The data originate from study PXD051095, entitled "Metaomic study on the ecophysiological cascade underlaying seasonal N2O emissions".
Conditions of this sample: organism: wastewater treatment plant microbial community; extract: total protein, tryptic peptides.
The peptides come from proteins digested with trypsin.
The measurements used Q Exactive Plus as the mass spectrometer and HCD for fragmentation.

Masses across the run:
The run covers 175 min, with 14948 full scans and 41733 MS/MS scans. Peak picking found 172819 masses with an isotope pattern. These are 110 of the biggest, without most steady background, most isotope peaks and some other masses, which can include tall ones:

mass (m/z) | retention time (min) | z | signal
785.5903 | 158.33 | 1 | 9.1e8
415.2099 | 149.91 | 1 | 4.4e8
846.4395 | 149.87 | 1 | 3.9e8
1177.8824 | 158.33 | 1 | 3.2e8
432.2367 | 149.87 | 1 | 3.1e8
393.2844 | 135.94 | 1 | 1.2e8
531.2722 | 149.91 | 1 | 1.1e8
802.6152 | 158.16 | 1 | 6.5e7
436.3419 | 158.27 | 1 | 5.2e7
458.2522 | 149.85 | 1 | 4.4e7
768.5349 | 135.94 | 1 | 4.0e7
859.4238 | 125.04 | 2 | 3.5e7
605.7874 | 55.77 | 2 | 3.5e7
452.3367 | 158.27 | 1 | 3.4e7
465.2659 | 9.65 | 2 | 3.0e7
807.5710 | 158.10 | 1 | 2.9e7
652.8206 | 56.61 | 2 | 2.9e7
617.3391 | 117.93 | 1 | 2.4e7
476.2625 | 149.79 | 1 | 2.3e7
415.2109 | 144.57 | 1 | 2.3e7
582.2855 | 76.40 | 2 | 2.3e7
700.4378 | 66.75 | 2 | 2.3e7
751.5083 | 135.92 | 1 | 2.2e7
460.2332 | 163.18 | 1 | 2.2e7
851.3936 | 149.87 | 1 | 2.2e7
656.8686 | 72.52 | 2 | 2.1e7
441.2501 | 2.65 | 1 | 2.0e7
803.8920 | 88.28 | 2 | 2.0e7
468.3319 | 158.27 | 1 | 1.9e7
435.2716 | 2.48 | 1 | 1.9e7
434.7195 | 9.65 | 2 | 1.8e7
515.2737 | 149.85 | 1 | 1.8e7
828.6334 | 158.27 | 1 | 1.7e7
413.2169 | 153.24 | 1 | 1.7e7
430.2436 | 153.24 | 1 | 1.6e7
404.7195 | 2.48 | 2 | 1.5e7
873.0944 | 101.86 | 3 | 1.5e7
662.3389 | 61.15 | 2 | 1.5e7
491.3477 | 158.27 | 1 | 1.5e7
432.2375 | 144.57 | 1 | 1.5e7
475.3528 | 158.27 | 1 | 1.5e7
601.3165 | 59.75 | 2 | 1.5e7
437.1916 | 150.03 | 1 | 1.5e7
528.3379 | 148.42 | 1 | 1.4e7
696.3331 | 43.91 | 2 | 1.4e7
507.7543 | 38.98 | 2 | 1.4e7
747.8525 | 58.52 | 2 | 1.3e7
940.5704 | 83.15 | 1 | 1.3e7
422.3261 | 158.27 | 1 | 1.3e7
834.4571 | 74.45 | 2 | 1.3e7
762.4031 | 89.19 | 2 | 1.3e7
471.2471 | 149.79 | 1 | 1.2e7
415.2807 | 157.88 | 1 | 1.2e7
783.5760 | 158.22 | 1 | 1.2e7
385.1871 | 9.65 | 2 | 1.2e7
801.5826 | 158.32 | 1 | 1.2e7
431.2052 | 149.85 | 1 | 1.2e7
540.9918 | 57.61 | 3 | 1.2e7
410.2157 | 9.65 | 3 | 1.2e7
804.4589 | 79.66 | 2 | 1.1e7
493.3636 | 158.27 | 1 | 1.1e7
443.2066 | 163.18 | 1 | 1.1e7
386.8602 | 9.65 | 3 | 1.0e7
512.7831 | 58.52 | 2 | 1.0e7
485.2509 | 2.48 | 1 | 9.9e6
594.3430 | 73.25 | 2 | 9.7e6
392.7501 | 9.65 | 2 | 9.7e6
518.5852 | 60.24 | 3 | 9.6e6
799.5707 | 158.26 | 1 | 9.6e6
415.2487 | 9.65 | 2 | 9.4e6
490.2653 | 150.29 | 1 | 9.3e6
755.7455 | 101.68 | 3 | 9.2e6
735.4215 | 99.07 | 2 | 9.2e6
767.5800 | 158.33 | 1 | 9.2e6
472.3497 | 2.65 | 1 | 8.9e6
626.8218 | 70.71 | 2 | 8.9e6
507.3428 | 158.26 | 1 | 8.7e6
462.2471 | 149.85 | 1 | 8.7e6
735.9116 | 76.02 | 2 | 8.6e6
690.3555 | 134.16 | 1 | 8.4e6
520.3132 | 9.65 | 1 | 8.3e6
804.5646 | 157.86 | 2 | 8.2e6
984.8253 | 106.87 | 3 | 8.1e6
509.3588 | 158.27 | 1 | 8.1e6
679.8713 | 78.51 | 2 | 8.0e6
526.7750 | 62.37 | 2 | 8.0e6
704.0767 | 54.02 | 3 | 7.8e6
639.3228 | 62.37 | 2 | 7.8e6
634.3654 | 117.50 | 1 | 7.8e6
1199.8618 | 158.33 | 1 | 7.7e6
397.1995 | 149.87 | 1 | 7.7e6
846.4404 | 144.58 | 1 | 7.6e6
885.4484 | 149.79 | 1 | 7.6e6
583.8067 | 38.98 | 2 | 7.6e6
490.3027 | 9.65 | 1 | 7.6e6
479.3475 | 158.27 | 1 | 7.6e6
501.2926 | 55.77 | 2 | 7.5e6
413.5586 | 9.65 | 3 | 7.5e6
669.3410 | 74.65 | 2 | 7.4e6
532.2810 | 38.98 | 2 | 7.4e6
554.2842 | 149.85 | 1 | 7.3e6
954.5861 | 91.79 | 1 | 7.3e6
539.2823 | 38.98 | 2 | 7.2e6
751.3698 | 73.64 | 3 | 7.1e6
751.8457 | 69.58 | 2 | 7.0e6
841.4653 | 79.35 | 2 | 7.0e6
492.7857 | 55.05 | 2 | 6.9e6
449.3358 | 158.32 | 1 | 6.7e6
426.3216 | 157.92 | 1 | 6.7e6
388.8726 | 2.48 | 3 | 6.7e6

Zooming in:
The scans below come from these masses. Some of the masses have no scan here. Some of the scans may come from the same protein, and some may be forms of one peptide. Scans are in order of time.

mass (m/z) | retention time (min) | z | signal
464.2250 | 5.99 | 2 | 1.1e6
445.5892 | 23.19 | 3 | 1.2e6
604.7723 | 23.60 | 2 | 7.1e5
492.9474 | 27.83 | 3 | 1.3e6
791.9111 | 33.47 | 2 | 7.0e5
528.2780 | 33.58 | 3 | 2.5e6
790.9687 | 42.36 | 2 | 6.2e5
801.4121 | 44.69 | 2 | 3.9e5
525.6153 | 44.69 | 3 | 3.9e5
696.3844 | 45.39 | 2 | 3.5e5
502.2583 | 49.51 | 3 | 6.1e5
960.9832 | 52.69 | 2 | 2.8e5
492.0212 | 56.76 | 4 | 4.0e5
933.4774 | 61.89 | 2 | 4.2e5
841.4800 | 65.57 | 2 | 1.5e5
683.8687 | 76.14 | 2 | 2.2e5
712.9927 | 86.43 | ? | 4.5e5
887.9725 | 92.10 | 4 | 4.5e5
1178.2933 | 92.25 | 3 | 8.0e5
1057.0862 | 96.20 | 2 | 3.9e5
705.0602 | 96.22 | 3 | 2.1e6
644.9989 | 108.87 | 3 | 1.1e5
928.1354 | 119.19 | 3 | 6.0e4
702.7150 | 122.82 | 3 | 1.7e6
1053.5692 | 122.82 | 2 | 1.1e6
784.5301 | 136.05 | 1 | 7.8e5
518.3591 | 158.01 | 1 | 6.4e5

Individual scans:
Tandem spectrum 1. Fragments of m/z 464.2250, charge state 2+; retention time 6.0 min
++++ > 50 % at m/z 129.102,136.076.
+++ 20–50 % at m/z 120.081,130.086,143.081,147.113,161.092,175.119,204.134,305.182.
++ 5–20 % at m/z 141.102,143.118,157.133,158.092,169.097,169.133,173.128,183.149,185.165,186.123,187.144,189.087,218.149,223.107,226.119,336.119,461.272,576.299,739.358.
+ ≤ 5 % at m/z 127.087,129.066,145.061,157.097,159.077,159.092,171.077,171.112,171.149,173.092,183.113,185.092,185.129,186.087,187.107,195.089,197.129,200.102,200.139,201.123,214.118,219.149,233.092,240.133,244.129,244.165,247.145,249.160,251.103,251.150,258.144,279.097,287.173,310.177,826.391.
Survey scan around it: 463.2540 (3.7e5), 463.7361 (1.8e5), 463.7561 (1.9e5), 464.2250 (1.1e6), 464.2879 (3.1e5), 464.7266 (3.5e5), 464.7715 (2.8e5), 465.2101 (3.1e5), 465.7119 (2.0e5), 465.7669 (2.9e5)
Explained peaks: 147.113 [y1 +K], 204.134 [y2 +G], 305.182 [y3 +T], 461.272 [y5 +GV], 576.299 [y6 +D], 739.358 [y7 +Y], 826.391 [y8 +S], 189.087 [b2 +TS], 129.102 [y1-H2O], 130.086 [y1-NH3], 186.123 [y2-H2O], 187.107 [y2-NH3], 287.173 [y3-H2O], 171.077 [b2-H2O], 161.092 [a2], 157.097 [internal GV], 159.077 [internal TG], 173.128 [internal VT-CO], 183.113 [internal VT-H2O], 201.123 [internal VT], 223.107 [internal SY-CO], 233.092 [internal SY-H2O], 240.133 [internal GVT-H2O], 251.103 [internal SY], 258.144 [internal GVT], 279.097 [internal YD], 336.119 [internal YDG], 136.076 [Imm-Y]
Call: TSYDGVTGK (near certain, 99%)

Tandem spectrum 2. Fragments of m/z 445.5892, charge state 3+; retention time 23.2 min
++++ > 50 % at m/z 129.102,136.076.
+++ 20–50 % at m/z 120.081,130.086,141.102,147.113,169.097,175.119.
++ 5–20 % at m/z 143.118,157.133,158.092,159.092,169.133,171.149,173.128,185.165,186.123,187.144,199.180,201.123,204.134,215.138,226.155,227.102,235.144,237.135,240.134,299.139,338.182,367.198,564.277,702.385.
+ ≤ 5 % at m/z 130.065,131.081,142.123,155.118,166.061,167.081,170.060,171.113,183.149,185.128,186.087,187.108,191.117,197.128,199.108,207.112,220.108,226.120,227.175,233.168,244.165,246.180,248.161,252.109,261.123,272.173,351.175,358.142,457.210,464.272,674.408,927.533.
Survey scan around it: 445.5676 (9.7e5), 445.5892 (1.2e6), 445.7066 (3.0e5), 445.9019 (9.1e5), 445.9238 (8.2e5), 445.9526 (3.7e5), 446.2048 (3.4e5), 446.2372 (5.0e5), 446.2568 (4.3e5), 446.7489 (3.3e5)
Explained peaks: 147.113 [y1 +K], 246.180 [y2 +V], 173.128 [y3 2+ +V], 702.385 [y6 +PEM], 927.533 [y8 +PK], 464.272 [y8 2+], 169.097 [b2 +AP], 240.134 [b3 +A], 129.102 [y1-H2O], 130.086 [y1-NH3], 141.102 [a2], 358.142 [internal PEM], 457.210 [internal PEMV]
Call: APAPAPKPEMVVK (near certain, 99%)

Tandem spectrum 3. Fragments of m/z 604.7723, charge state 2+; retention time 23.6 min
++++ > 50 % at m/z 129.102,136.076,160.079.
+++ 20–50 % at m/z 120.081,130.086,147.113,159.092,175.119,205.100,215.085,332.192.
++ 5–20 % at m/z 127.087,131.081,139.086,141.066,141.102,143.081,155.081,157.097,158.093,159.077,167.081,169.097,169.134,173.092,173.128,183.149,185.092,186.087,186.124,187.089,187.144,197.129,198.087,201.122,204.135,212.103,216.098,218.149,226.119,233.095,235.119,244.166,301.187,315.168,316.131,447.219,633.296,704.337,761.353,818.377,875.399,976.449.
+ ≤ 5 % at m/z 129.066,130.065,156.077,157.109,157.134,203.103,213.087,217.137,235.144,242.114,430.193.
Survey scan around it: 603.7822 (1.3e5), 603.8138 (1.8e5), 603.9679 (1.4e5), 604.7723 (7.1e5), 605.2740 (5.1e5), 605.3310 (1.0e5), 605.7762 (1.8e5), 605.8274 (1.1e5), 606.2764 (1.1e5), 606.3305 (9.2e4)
Explained peaks: 147.113 [y1 +K], 218.149 [y2 +A], 332.192 [y3 +N], 447.219 [y4 +D], 633.296 [y5 +W], 704.337 [y6 +A], 761.353 [y7 +G], 818.377 [y8 +G], 875.399 [y9 +G], 976.449 [y10 +T], 233.095 [b2 +MT], 129.102 [y1-H2O], 130.086 [y1-NH3], 201.122 [y2-NH3], 315.168 [y3-NH3], 430.193 [y4-NH3], 215.085 [b2-H2O], 316.131 [b3-H2O], 205.100 [a2], 186.087 [internal GGA], 198.087 [internal TGG-H2O], 216.098 [internal TGG], 159.092 [Imm-W]
Call: MTTGGGAWDNAK (near certain, 99%)

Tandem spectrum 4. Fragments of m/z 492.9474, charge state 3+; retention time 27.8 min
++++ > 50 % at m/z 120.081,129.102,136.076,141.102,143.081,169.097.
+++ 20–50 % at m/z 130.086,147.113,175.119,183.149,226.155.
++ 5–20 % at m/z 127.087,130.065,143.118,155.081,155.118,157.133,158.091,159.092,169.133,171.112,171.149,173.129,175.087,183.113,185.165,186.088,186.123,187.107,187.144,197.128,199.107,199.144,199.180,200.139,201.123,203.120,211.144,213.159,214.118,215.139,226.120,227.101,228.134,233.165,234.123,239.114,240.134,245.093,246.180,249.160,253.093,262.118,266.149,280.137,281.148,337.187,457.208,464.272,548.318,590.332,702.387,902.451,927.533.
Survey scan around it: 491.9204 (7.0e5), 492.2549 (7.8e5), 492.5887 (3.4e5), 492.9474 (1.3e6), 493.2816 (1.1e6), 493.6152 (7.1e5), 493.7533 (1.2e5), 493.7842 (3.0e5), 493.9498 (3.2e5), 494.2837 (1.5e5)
Against scan 2, this peptide measures about 142.07 Da heavier. Recurring here: that scan's y1, y2, y3 2+, y6, y8 and y8 2+.
Explained peaks: 147.113 [y1 +K], 246.180 [y2 +V], 173.129 [y3 2+ +V], 702.387 [y6 +PEM], 927.533 [y8 +PK], 464.272 [y8 2+], 548.318 [y10 2+ +PA], 143.081 [b2 +AA], 214.118 [b3 +A], 129.102 [y1-H2O], 130.086 [y1-NH3], 186.123 [a3], 240.134 [internal AAP], 266.149 [internal PAP], 337.187 [internal APAP], 457.208 [internal PEMV]
Call: AAAPAPAPKPEMVVK (near certain, 99%)

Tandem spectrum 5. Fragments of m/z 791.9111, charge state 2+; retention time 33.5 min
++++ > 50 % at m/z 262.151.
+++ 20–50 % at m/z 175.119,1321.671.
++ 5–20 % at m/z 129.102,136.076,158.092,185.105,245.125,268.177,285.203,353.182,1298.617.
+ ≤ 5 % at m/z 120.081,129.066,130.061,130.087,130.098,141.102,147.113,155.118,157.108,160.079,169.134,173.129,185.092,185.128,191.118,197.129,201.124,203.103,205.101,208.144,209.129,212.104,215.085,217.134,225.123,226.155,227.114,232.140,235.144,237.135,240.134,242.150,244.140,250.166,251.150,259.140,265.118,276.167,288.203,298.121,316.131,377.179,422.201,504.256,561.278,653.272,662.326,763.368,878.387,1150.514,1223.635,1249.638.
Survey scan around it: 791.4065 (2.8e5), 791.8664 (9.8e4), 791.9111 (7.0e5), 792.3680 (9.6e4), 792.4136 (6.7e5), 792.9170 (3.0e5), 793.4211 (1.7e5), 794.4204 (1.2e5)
Explained peaks: 175.119 [y1 +R], 262.151 [y2 +S], 377.179 [y3 +D], 1298.617 [y11], 285.203 [b2 +KR], 1321.671 [b11], 157.108 [y1-H2O], 158.092 [y1-NH3], 244.140 [y2-H2O], 245.125 [y2-NH3], 268.177 [b2-NH3], 653.272 [internal PFYNM], 120.081 [Imm-F], 136.076 [Imm-Y]
Call: KRPFYNMVVADSR (very likely, 90%)

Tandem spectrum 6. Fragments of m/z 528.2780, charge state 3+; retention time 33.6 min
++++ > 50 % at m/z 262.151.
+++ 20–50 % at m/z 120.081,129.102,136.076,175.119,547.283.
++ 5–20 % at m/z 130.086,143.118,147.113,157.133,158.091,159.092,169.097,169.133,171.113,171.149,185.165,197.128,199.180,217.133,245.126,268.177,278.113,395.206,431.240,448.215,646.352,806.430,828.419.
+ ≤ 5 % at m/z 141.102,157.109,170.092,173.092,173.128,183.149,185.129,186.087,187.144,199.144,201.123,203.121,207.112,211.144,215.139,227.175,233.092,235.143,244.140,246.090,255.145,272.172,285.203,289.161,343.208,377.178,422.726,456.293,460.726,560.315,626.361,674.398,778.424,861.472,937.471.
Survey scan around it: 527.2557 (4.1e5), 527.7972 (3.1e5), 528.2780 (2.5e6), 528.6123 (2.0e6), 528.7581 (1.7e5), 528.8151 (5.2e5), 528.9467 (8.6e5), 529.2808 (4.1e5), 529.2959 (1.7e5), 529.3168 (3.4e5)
Same neutral mass as scan 5, in a different charge state and at about the same time. The peaks in common include scan 5's b2, y1, y2 and y3.
Explained peaks: 175.119 [y1 +R], 262.151 [y2 +S], 377.178 [y3 +D], 448.215 [y4 +A], 547.283 [y5 +V], 646.352 [y6 +V], 285.203 [b2 +KR], 806.430 [b6], 937.471 [b7 +M], 157.109 [y1-H2O], 158.091 [y1-NH3], 244.140 [y2-H2O], 245.126 [y2-NH3], 268.177 [b2-NH3], 395.206 [b6-NH3 2+], 460.726 [b7-NH3 2+], 143.118 [internal VA-CO], 171.113 [internal VA], 171.149 [internal VV-CO], 199.144 [internal VV], 246.090 [internal NM], 278.113 [internal YN], 120.081 [Imm-F], 136.076 [Imm-Y]
Call: KRPFYNMVVADSR (near certain, 99%)

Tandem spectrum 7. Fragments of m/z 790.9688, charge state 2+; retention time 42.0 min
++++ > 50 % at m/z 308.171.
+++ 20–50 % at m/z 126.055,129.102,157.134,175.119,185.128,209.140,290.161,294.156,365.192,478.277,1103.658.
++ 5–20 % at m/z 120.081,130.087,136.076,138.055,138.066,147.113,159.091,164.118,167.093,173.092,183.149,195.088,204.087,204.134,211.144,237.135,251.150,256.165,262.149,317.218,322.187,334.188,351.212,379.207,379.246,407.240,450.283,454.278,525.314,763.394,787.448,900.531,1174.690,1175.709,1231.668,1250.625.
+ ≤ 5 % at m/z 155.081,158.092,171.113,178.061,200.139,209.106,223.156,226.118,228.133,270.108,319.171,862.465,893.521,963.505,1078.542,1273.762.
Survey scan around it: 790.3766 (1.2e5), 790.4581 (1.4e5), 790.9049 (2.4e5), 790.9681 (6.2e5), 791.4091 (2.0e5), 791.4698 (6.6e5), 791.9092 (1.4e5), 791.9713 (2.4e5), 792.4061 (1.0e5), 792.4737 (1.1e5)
Explained peaks: 147.113 [y1 +K], 204.134 [y2 +G], 317.218 [y3 +L], 454.278 [y4 +H], 525.314 [y5 +A], 893.521 [y9], 1103.658 [y11 +PL], 1174.690 [y12 +A], 1273.762 [y13 +V], 171.113 [b2 +IG], 308.171 [b3 +H], 407.240 [b4 +V], 478.277 [b5 +A], 129.102 [y1-H2O], 130.087 [y1-NH3], 290.161 [b3-H2O], 379.246 [a4], 450.283 [a5], 294.156 [internal GHV], 322.187 [internal IAH], 365.192 [internal GHVA], 379.207 [internal AHLG]
Call: IGHVAPLTGPIAHLGK (near certain, 99%)

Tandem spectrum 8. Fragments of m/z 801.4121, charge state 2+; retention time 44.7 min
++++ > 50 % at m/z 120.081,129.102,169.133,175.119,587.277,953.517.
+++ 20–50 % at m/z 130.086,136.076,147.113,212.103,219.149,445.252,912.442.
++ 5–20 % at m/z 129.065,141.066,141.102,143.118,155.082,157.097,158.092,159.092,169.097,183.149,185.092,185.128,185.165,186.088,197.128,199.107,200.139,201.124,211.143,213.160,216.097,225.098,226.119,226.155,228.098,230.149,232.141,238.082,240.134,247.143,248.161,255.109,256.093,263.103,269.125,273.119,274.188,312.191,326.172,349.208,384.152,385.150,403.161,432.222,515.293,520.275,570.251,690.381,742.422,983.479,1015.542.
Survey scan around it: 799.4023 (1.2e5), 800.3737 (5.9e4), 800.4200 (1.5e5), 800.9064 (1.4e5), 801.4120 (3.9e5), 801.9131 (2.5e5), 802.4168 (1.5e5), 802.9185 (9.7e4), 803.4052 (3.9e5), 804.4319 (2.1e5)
Explained peaks: 147.113 [y1 +K], 248.161 [y2 +T], 349.208 [y3 +T], 520.275 [y5 +GN], 690.381 [y7 +AV], 1015.542 [y10 +PLD], 587.277 [b5], 912.442 [b8 +PLD], 983.479 [b9 +A], 129.102 [y1-H2O], 130.086 [y1-NH3], 230.149 [y2-H2O], 255.109 [b2-NH3], 570.251 [b5-NH3], 273.119 [internal GNT], 326.172 [internal DPL]
Call: RDVTDPLDAVGNTTK (near certain, 99%)

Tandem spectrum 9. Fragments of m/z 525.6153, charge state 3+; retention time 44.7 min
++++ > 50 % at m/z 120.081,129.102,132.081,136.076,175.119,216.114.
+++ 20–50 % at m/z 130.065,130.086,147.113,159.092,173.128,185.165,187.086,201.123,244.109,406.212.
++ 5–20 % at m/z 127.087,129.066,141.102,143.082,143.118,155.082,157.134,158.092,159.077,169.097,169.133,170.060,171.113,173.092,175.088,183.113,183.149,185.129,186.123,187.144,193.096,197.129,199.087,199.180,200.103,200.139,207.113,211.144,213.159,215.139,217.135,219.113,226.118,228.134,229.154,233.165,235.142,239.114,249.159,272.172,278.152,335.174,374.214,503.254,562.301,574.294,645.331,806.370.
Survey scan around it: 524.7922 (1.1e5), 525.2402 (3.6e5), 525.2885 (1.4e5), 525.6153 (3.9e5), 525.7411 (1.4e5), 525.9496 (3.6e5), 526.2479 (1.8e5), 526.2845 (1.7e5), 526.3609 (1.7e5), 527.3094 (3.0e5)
Explained peaks: 175.119 [y1 +R], 374.214 [y4 +AAG], 503.254 [y5 +E], 574.294 [y6 +A], 645.331 [y7 +A], 158.092 [y1-NH3], 200.103 [internal AAG], 120.081 [Imm-F]
Call: KSTPFAAQVAAEAAGR (very likely, 90%)

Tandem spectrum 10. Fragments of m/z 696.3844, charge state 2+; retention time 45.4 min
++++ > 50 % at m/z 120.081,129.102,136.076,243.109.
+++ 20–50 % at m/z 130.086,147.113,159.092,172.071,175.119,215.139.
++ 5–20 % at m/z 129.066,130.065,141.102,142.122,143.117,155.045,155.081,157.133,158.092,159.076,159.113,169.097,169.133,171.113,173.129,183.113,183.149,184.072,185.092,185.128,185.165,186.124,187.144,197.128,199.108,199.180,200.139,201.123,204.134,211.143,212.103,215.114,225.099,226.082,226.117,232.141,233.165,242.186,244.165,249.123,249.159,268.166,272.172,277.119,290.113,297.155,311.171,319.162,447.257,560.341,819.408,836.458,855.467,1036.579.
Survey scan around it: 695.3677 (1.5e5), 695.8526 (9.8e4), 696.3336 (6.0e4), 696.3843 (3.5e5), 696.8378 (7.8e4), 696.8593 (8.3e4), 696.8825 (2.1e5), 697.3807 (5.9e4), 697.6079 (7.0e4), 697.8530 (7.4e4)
Explained peaks: 147.113 [y1 +K], 204.134 [y2 +G], 319.162 [y3 +D], 447.257 [y4 +K], 560.341 [y5 +I], 836.458 [y7 +FE], 1036.579 [y9 +TV], 172.071 [b2 +NG], 243.109 [b3 +A], 129.102 [y1-H2O], 130.086 [y1-NH3], 186.124 [y2-H2O], 155.045 [b2-NH3], 225.099 [b3-H2O], 226.082 [b3-NH3], 215.114 [a3], 120.081 [Imm-F]
Call: NGAITVFEIKDGK (near certain, 99%)

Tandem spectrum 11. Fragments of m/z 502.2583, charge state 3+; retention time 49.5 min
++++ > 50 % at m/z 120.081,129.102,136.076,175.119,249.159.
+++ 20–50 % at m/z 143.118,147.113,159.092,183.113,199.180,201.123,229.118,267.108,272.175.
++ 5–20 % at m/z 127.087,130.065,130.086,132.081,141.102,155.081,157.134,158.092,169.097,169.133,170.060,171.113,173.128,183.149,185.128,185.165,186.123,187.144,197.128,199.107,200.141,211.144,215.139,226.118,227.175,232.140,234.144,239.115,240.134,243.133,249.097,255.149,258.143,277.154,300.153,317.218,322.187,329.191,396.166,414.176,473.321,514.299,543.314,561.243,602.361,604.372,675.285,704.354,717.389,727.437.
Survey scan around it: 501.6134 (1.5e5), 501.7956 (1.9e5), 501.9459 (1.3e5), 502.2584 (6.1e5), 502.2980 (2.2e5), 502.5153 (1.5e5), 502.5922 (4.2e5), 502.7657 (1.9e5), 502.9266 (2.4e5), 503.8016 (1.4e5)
Explained peaks: 175.119 [y1 +R], 473.321 [y4 +GLK], 602.361 [y5 +E], 717.389 [y6 +D], 267.108 [b2 +HE], 414.176 [b3 +F], 561.243 [b4 +F], 675.285 [b5 +N], 158.092 [y1-NH3], 200.141 [y3-NH3 2+], 249.097 [b2-H2O], 396.166 [b3-H2O], 239.115 [a2], 300.153 [internal EGL], 120.081 [Imm-F]
Call: HEFFNIDEGLKR (near certain, 99%)

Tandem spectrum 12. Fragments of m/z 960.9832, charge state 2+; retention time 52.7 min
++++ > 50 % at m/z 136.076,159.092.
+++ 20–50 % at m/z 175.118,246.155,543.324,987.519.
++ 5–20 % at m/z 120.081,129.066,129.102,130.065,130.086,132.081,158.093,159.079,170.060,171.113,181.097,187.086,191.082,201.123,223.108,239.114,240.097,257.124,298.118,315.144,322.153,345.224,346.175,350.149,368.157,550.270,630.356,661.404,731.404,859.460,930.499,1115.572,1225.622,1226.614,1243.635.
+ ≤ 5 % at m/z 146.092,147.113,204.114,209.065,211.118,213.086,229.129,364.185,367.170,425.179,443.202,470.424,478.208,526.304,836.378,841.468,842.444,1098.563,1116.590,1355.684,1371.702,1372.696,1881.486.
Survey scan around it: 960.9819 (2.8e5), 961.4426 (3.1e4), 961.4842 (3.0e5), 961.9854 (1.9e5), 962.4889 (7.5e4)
Explained peaks: 175.118 [y1 +R], 246.155 [y2 +A], 345.224 [y3 +V], 543.324 [y5 +PT], 630.356 [y6 +S], 731.404 [y7 +T], 859.460 [y8 +Q], 930.499 [y9 +A], 987.519 [y10 +G], 1115.572 [y11 +Q], 1243.635 [y12 +Q], 1371.702 [y13 +Q], 201.123 [b2 +LS], 364.185 [b3 +Y], 550.270 [b4 +W], 158.093 [y1-NH3], 229.129 [y2-NH3], 1225.622 [y12-H2O], 1226.614 [y12-NH3], 346.175 [b3-H2O], 129.066 [internal GA], 171.113 [internal VA], 257.124 [internal QQ], 315.144 [internal WQ], 322.153 [internal YW-CO], 350.149 [internal YW], 443.202 [internal WQQ], 478.208 [internal YWQ], 136.076 [Imm-Y], 159.092 [Imm-W], 1372.696 [y13 iso1]
Call: LSYWQQQGAQTSPTVAR (near certain, 99%)

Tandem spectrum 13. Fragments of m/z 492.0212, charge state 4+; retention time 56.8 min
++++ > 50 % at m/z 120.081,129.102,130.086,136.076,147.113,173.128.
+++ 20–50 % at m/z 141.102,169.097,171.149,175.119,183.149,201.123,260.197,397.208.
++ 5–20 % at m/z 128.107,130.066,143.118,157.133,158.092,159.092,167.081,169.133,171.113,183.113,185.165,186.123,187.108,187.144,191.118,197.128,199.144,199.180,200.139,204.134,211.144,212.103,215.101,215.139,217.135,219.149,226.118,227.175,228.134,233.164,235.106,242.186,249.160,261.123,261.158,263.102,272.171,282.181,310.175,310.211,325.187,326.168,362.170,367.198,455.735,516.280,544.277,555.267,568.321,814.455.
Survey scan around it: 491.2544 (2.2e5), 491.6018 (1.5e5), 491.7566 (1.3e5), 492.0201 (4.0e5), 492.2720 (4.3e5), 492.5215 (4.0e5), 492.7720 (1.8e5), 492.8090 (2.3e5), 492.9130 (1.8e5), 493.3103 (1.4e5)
Explained peaks: 147.113 [y1 +K], 260.197 [y2 +L], 814.455 [y6], 199.144 [b2 +VV], 129.102 [y1-H2O], 130.086 [y1-NH3], 171.149 [a2], 242.186 [a3], 325.187 [internal PNL], 326.168 [internal PDL], 555.267 [internal DWRP], 159.092 [Imm-W]
Call: VVAPNLEANKDWRPDLK (very likely, 90%)

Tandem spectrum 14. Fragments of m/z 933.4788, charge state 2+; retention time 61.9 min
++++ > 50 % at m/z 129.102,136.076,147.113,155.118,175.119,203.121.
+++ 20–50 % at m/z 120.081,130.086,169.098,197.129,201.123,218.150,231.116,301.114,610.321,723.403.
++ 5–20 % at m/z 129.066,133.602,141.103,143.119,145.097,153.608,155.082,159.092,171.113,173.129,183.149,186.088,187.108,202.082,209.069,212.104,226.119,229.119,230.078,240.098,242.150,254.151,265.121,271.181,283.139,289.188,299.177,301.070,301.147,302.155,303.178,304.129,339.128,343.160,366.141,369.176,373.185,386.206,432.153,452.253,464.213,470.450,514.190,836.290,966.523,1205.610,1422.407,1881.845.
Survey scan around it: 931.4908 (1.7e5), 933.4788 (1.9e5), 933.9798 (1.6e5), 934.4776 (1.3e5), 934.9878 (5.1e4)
Explained peaks: 147.113 [y1 +K], 218.150 [y2 +A], 289.188 [y3 +A], 452.253 [y4 +Y], 610.321 [y6 +GT], 723.403 [y7 +I], 966.523 [y10 +GSV], 231.116 [b2 +VM], 302.155 [b3 +A], 129.102 [y1-H2O], 130.086 [y1-NH3], 201.123 [y2-NH3], 1205.610 [y12-NH3], 514.190 [b5-NH3], 203.121 [a2], 301.114 [internal AND], 343.160 [internal NDI], 432.153 [internal MAND], 136.076 [Imm-Y]
Call: VMANDIQQGSVIGTYAAK (near certain, 99%)

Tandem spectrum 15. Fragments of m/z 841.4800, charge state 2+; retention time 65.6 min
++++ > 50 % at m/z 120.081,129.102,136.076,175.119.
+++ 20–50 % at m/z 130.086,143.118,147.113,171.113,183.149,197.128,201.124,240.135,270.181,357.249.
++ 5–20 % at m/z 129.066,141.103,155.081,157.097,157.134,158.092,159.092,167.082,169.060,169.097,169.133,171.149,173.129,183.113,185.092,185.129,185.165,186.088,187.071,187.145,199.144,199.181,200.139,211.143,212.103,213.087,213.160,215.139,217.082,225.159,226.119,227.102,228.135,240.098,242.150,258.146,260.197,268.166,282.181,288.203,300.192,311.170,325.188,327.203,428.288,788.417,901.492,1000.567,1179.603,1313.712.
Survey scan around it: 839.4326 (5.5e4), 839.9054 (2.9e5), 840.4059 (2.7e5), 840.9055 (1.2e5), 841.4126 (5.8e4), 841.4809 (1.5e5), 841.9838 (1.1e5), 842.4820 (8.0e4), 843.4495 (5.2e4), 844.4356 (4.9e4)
Explained peaks: 147.113 [y1 +K], 260.197 [y2 +I], 357.249 [y3 +P], 428.288 [y4 +A], 788.417 [y8], 901.492 [y9 +I], 1000.567 [y10 +V], 1313.712 [y13 +GQQ], 171.113 [b2 +GL], 270.181 [b3 +V], 129.102 [y1-H2O], 130.086 [y1-NH3], 143.118 [a2], 240.135 [internal ISG-H2O], 258.146 [internal ISG], 282.181 [internal API], 300.192 [internal VIS]
Call: GLVVGQQVISGSEAPIK (near certain, 99%)

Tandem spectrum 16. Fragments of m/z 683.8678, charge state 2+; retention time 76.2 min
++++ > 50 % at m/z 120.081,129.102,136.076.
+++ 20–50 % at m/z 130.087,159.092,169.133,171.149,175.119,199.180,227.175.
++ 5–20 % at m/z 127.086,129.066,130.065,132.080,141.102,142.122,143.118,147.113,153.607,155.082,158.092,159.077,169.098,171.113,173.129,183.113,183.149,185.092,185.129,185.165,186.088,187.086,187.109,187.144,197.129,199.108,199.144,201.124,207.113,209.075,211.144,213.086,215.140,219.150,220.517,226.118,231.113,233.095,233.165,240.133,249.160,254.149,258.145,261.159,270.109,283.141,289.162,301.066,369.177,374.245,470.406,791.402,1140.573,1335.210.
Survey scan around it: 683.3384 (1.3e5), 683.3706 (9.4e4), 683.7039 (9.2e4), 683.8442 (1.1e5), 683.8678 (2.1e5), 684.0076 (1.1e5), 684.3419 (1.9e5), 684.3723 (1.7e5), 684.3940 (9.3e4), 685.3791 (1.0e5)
Explained peaks: none made
Call: none found

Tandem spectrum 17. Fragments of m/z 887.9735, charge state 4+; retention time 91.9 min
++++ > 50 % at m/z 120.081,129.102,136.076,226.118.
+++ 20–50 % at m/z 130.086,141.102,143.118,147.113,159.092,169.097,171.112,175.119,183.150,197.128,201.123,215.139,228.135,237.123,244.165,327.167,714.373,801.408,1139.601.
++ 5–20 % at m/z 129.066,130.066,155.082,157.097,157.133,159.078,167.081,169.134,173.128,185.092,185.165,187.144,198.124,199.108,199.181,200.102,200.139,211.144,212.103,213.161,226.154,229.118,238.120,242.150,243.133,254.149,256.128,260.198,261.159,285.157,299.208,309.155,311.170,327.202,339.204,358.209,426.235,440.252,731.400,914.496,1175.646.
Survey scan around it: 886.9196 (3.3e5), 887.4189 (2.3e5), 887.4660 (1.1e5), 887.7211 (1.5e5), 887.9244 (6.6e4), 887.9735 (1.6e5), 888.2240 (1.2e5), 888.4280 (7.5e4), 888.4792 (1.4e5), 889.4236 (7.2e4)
Explained peaks: 147.113 [y1 +K], 244.165 [y2 +P], 358.209 [y3 +N], 714.373 [y7], 801.408 [y8 +S], 914.496 [y9 +I], 1139.601 [y11 +PQ], 171.112 [b2 +VA], 228.135 [b3 +G], 327.202 [b4 +V], 129.102 [y1-H2O], 130.086 [y1-NH3], 226.154 [y2-H2O], 143.118 [a2], 200.139 [a3], 299.208 [a4], 238.120 [internal PAS-H2O], 256.128 [internal PAS], 327.167 [internal PASA], 339.204 [internal LPQ], 426.235 [internal PQIS], 440.252 [internal PASAI], 136.076 [Imm-Y]
Call: VAGVVGHLNSGTTIPASAIYNQSGLPQISPSATNPK via the M+2 peak (very likely, 85%)

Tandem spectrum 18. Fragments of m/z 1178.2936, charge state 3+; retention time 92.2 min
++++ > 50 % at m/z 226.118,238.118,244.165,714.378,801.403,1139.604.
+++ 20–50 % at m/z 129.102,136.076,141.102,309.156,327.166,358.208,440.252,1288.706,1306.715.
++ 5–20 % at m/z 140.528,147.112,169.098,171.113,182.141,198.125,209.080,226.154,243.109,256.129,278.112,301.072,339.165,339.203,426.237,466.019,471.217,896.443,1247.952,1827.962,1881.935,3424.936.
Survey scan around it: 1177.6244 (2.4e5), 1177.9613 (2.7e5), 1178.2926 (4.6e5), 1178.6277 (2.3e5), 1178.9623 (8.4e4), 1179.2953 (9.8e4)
Explained peaks: 147.112 [y1 +K], 244.165 [y2 +P], 358.208 [y3 +N], 714.378 [y7], 801.403 [y8 +S], 1139.604 [y11 +PQI], 171.113 [b2 +VA], 1306.715 [b14], 129.102 [y1-H2O], 226.154 [y2-H2O], 1288.706 [b14-H2O], 141.102 [internal PA-CO], 169.098 [internal PA], 198.125 [internal PQ-CO], 226.118 [internal PQ], 238.118 [internal PAS-H2O], 243.109 [internal NQ], 256.129 [internal PAS], 278.112 [internal YN], 327.166 [internal PASA], 339.203 [internal LPQ], 426.237 [internal PQIS], 440.252 [internal PASAI], 471.217 [internal PSATN], 136.076 [Imm-Y]
Call: VAGVVGHLNSGTTIPASAIYNQAGLPQISPSATNPK via the M+2 peak (toss-up, 55%)

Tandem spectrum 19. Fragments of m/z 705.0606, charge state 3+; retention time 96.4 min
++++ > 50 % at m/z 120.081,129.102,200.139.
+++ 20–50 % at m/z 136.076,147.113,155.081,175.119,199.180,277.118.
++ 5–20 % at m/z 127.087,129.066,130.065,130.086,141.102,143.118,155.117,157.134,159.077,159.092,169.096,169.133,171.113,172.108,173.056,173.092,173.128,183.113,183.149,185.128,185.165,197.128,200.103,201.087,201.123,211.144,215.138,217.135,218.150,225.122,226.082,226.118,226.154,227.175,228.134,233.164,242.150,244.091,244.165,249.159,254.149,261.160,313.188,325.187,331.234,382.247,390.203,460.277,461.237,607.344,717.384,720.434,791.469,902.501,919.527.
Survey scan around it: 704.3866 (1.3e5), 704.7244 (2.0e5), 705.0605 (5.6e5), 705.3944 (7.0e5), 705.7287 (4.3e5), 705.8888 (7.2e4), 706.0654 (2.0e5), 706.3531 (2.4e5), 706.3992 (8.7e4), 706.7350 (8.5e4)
Explained peaks: 147.113 [y1 +K], 218.150 [y2 +A], 331.234 [y3 +L], 460.277 [y4 +E], 607.344 [y5 +F], 720.434 [y6 +I], 791.469 [y7 +A], 919.527 [y8 +Q], 717.384 [y13 2+], 228.134 [b2 +NI], 129.102 [y1-H2O], 130.086 [y1-NH3], 201.123 [y2-NH3], 902.501 [y8-NH3], 200.139 [a2], 254.149 [internal PGV], 313.188 [internal LQA], 325.187 [internal PGVA], 382.247 [internal KPGV], 390.203 [internal IFE], 461.237 [internal AIFE], 120.081 [Imm-F]
Call: NIKPGVATGDQLQAIFELAK (near certain, 99%)

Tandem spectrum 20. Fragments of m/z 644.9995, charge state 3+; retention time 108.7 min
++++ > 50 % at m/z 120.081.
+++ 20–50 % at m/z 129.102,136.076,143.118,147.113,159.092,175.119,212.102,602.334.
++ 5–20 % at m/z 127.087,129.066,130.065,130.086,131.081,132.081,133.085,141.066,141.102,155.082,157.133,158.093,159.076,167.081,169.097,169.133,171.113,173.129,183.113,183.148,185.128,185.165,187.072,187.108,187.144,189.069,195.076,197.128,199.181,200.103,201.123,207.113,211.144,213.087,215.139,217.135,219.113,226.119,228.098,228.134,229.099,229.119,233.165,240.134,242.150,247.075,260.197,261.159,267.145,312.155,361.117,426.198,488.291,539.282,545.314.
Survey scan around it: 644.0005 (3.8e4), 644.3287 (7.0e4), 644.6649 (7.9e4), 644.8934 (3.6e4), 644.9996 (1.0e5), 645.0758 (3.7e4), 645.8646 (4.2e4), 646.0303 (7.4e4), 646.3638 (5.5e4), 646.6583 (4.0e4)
Explained peaks: 147.113 [y1 +K], 260.197 [y2 +L], 488.291 [y4 +PM], 545.314 [y5 +G], 602.334 [y6 +G], 212.102 [b2 +NP], 426.198 [b4 +DV], 539.282 [b5 +I], 129.102 [y1-H2O], 130.086 [y1-NH3], 195.076 [b2-NH3], 228.134 [internal LGG], 312.155 [internal PDV], 361.117 [internal GGMD], 120.081 [Imm-F]
Call: NPDVIFLGGMDAVGGPMLK via the M+2 peak (very likely, 90%)

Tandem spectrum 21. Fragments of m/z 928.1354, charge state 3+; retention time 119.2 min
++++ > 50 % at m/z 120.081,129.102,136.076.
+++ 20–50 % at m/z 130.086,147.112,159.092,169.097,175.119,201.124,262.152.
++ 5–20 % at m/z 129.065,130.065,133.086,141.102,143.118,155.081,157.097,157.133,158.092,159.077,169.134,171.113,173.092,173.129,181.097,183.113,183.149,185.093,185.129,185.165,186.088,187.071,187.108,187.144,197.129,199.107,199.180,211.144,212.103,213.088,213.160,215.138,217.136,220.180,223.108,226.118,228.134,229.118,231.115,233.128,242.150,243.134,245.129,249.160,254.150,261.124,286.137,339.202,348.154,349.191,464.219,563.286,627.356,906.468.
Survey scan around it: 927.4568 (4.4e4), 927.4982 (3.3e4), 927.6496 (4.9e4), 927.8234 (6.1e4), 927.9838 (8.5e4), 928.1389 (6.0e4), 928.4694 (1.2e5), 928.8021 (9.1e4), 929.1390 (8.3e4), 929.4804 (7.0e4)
Explained peaks: 147.112 [y1 +K], 464.219 [y4 +DAM], 563.286 [y5 +V], 906.468 [y8 +MVL], 349.191 [b3 +KYG], 129.102 [y1-H2O], 130.086 [y1-NH3], 261.124 [y2-NH3], 136.076 [Imm-Y]
Call: KYGQIQIYSPYSYDAVMVLVDAMK (toss-up, 60%)

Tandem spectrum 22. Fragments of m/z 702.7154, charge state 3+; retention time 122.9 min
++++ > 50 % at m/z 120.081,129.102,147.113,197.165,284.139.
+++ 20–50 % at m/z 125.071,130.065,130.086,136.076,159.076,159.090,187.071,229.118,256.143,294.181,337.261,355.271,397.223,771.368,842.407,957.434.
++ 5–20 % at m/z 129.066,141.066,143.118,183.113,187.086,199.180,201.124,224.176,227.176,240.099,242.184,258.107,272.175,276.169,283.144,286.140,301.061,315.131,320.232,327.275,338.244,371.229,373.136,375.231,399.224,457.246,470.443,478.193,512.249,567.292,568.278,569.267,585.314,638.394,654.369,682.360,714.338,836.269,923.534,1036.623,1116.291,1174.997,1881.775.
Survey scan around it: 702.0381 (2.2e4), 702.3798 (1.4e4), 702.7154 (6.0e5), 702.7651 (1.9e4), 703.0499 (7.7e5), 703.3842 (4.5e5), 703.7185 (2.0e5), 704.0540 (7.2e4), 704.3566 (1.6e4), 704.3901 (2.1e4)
Explained peaks: 147.113 [y1 +K], 294.181 [y2 +F], 457.246 [y3 +Y], 714.338 [y5 +EQ], 771.368 [y6 +G], 842.407 [y7 +A], 957.434 [y8 +D], 242.184 [b2 +KL], 355.271 [b3 +L], 638.394 [b5 +PW], 923.534 [b8 +IDG], 1036.623 [b9 +L], 129.102 [y1-H2O], 130.086 [y1-NH3], 276.169 [y2-H2O], 567.292 [y4-H2O], 568.278 [y4-NH3], 224.176 [b2-H2O], 337.261 [b3-H2O], 338.244 [b3-NH3], 327.275 [a3], 129.066 [internal AG], 159.076 [internal DA-CO], 187.071 [internal DA], 199.180 [internal LL-CO], 201.124 [internal ID-CO], 227.176 [internal LL], 229.118 [internal ID], 240.099 [internal EQ-H2O], 256.143 [internal PW-CO], 258.107 [internal EQ], 284.139 [internal PW], 286.140 [internal IDG], 315.131 [internal GEQ], 373.136 [internal DAGE], 397.223 [internal LPW], 399.224 [internal IDGL], 478.193 [internal GEQY], 512.249 [internal PWID], 682.360 [internal PWIDGL], 120.081 [Imm-F], 136.076 [Imm-Y], 159.090 [Imm-W]
Call: KLLPWIDGLLDAGEQYFK (near certain, 99%)

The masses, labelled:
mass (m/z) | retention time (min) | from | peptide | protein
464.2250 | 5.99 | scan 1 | TSYDGVTGK | a variant or close relative of Leucine-, isoleucine-, valine-, threonine-, and alanine-binding protein (A0A5S4ETG5)
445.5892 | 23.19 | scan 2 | APAPAPKPEMVVK | a variant or close relative of Leucine-, isoleucine-, valine-, threonine-, and alanine-binding protein (A0A5S4ETG5)
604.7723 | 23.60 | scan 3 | MTTGGGAWDNAK | hppA
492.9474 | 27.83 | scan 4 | AAAPAPAPKPEMVVK | a variant or close relative of Leucine-, isoleucine-, valine-, threonine-, and alanine-binding protein (A0A5S4ETG5)
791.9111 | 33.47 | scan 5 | KRPFYNMVVADSR | rpsP
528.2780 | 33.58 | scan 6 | KRPFYNMVVADSR | rpsP
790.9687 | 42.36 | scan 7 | IGHVAPLTGPIAHLGK | Leucine-, isoleucine-, valine-, threonine-, and alanine-binding protein (A0A5S4ETG5)
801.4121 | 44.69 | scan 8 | RDVTDPLDAVGNTTK | hppA
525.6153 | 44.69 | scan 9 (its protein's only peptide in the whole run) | KSTPFAAQVAAEAAGR | rpsK (rests on one peptide)
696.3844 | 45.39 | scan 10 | NGAITVFEIKDGK | Leucine-, isoleucine-, valine-, threonine-, and alanine-binding protein (A0A5S4ETG5)
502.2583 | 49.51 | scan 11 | HEFFNIDEGLKR | Uncharacterized protein (A0A6A7RTK7)
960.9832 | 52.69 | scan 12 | LSYWQQQGAQTSPTVAR | rpsP
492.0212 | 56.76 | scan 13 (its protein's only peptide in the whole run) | VVAPNLEANKDWRPDLK | Poly(3-hydroxyalkanoate) polymerase subunit PhaE (A0A5S4ETM2) (rests on one peptide)
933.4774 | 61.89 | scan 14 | VMANDIQQGSVIGTYAAK | Leucine-, isoleucine-, valine-, threonine-, and alanine-binding protein (A0A5S4ETG5)
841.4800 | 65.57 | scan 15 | GLVVGQQVISGSEAPIK | rplB
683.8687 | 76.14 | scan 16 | no label | -
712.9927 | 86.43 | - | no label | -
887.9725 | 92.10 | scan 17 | VAGVVGHLNSGTTIPASAIYNQSGLPQISPSATNPK via the M+2 peak | Leucine-, isoleucine-, valine-, threonine-, and alanine-binding protein (A0A5S4ETG5)
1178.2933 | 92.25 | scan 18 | VAGVVGHLNSGTTIPASAIYNQAGLPQISPSATNPK via the M+2 peak (uncertain) | a variant or close relative of Leucine-, isoleucine-, valine-, threonine-, and alanine-binding protein (A0A5S4ETG5), if the peptide is right
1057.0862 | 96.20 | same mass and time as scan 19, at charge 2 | NIKPGVATGDQLQAIFELAK | Fructose-bisphosphate aldolase (A0A6A7RWX5)
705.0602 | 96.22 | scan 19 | NIKPGVATGDQLQAIFELAK | Fructose-bisphosphate aldolase (A0A6A7RWX5)
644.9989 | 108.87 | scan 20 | NPDVIFLGGMDAVGGPMLK via the M+2 peak | Leucine-, isoleucine-, valine-, threonine-, and alanine-binding protein (A0A5S4ETG5)
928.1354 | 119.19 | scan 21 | KYGQIQIYSPYSYDAVMVLVDAMK (uncertain) | Leucine-, isoleucine-, valine-, threonine-, and alanine-binding protein (A0A5S4ETG5), if the peptide is right
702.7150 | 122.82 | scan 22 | KLLPWIDGLLDAGEQYFK | Fructose-bisphosphate aldolase (A0A6A7RWX5)
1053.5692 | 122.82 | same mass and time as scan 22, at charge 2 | KLLPWIDGLLDAGEQYFK | Fructose-bisphosphate aldolase (A0A6A7RWX5)
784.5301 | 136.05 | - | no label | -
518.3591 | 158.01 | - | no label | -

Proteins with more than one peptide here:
- Scans 1, 2, 4, 7, 10, 14, 17 and 20: 8 peptides of Leucine-, isoleucine-, valine-, threonine-, and alanine-binding protein (ACCUM_0680, A0A5S4ETG5, Candidatus Accumulibacter) or of its close relatives. Scans 18 and 21 may belong here too.
- Scans 3 and 8: 2 peptides of K(+)-insensitive pyrophosphate-energized proton pump (hppA, A0A5S4EMP8, Candidatus Accumulibacter). These scans cover residues 451-465 and 615-626 of its 805 residues.
- Scans 5, 6 and 12: 2 peptides of Small ribosomal subunit protein bS16 (rpsP, A0A080LT65, Candidatus Accumulibacter). These scans cover residues 13-25 and 57-73 of its 85 residues.
- Scans 19 and 22: 2 peptides of Fructose-bisphosphate aldolase (CRU78_16185, A0A6A7RWX5, Candidatus Accumulibacter). These scans cover residues 5-24 and 112-129 of its 357 residues.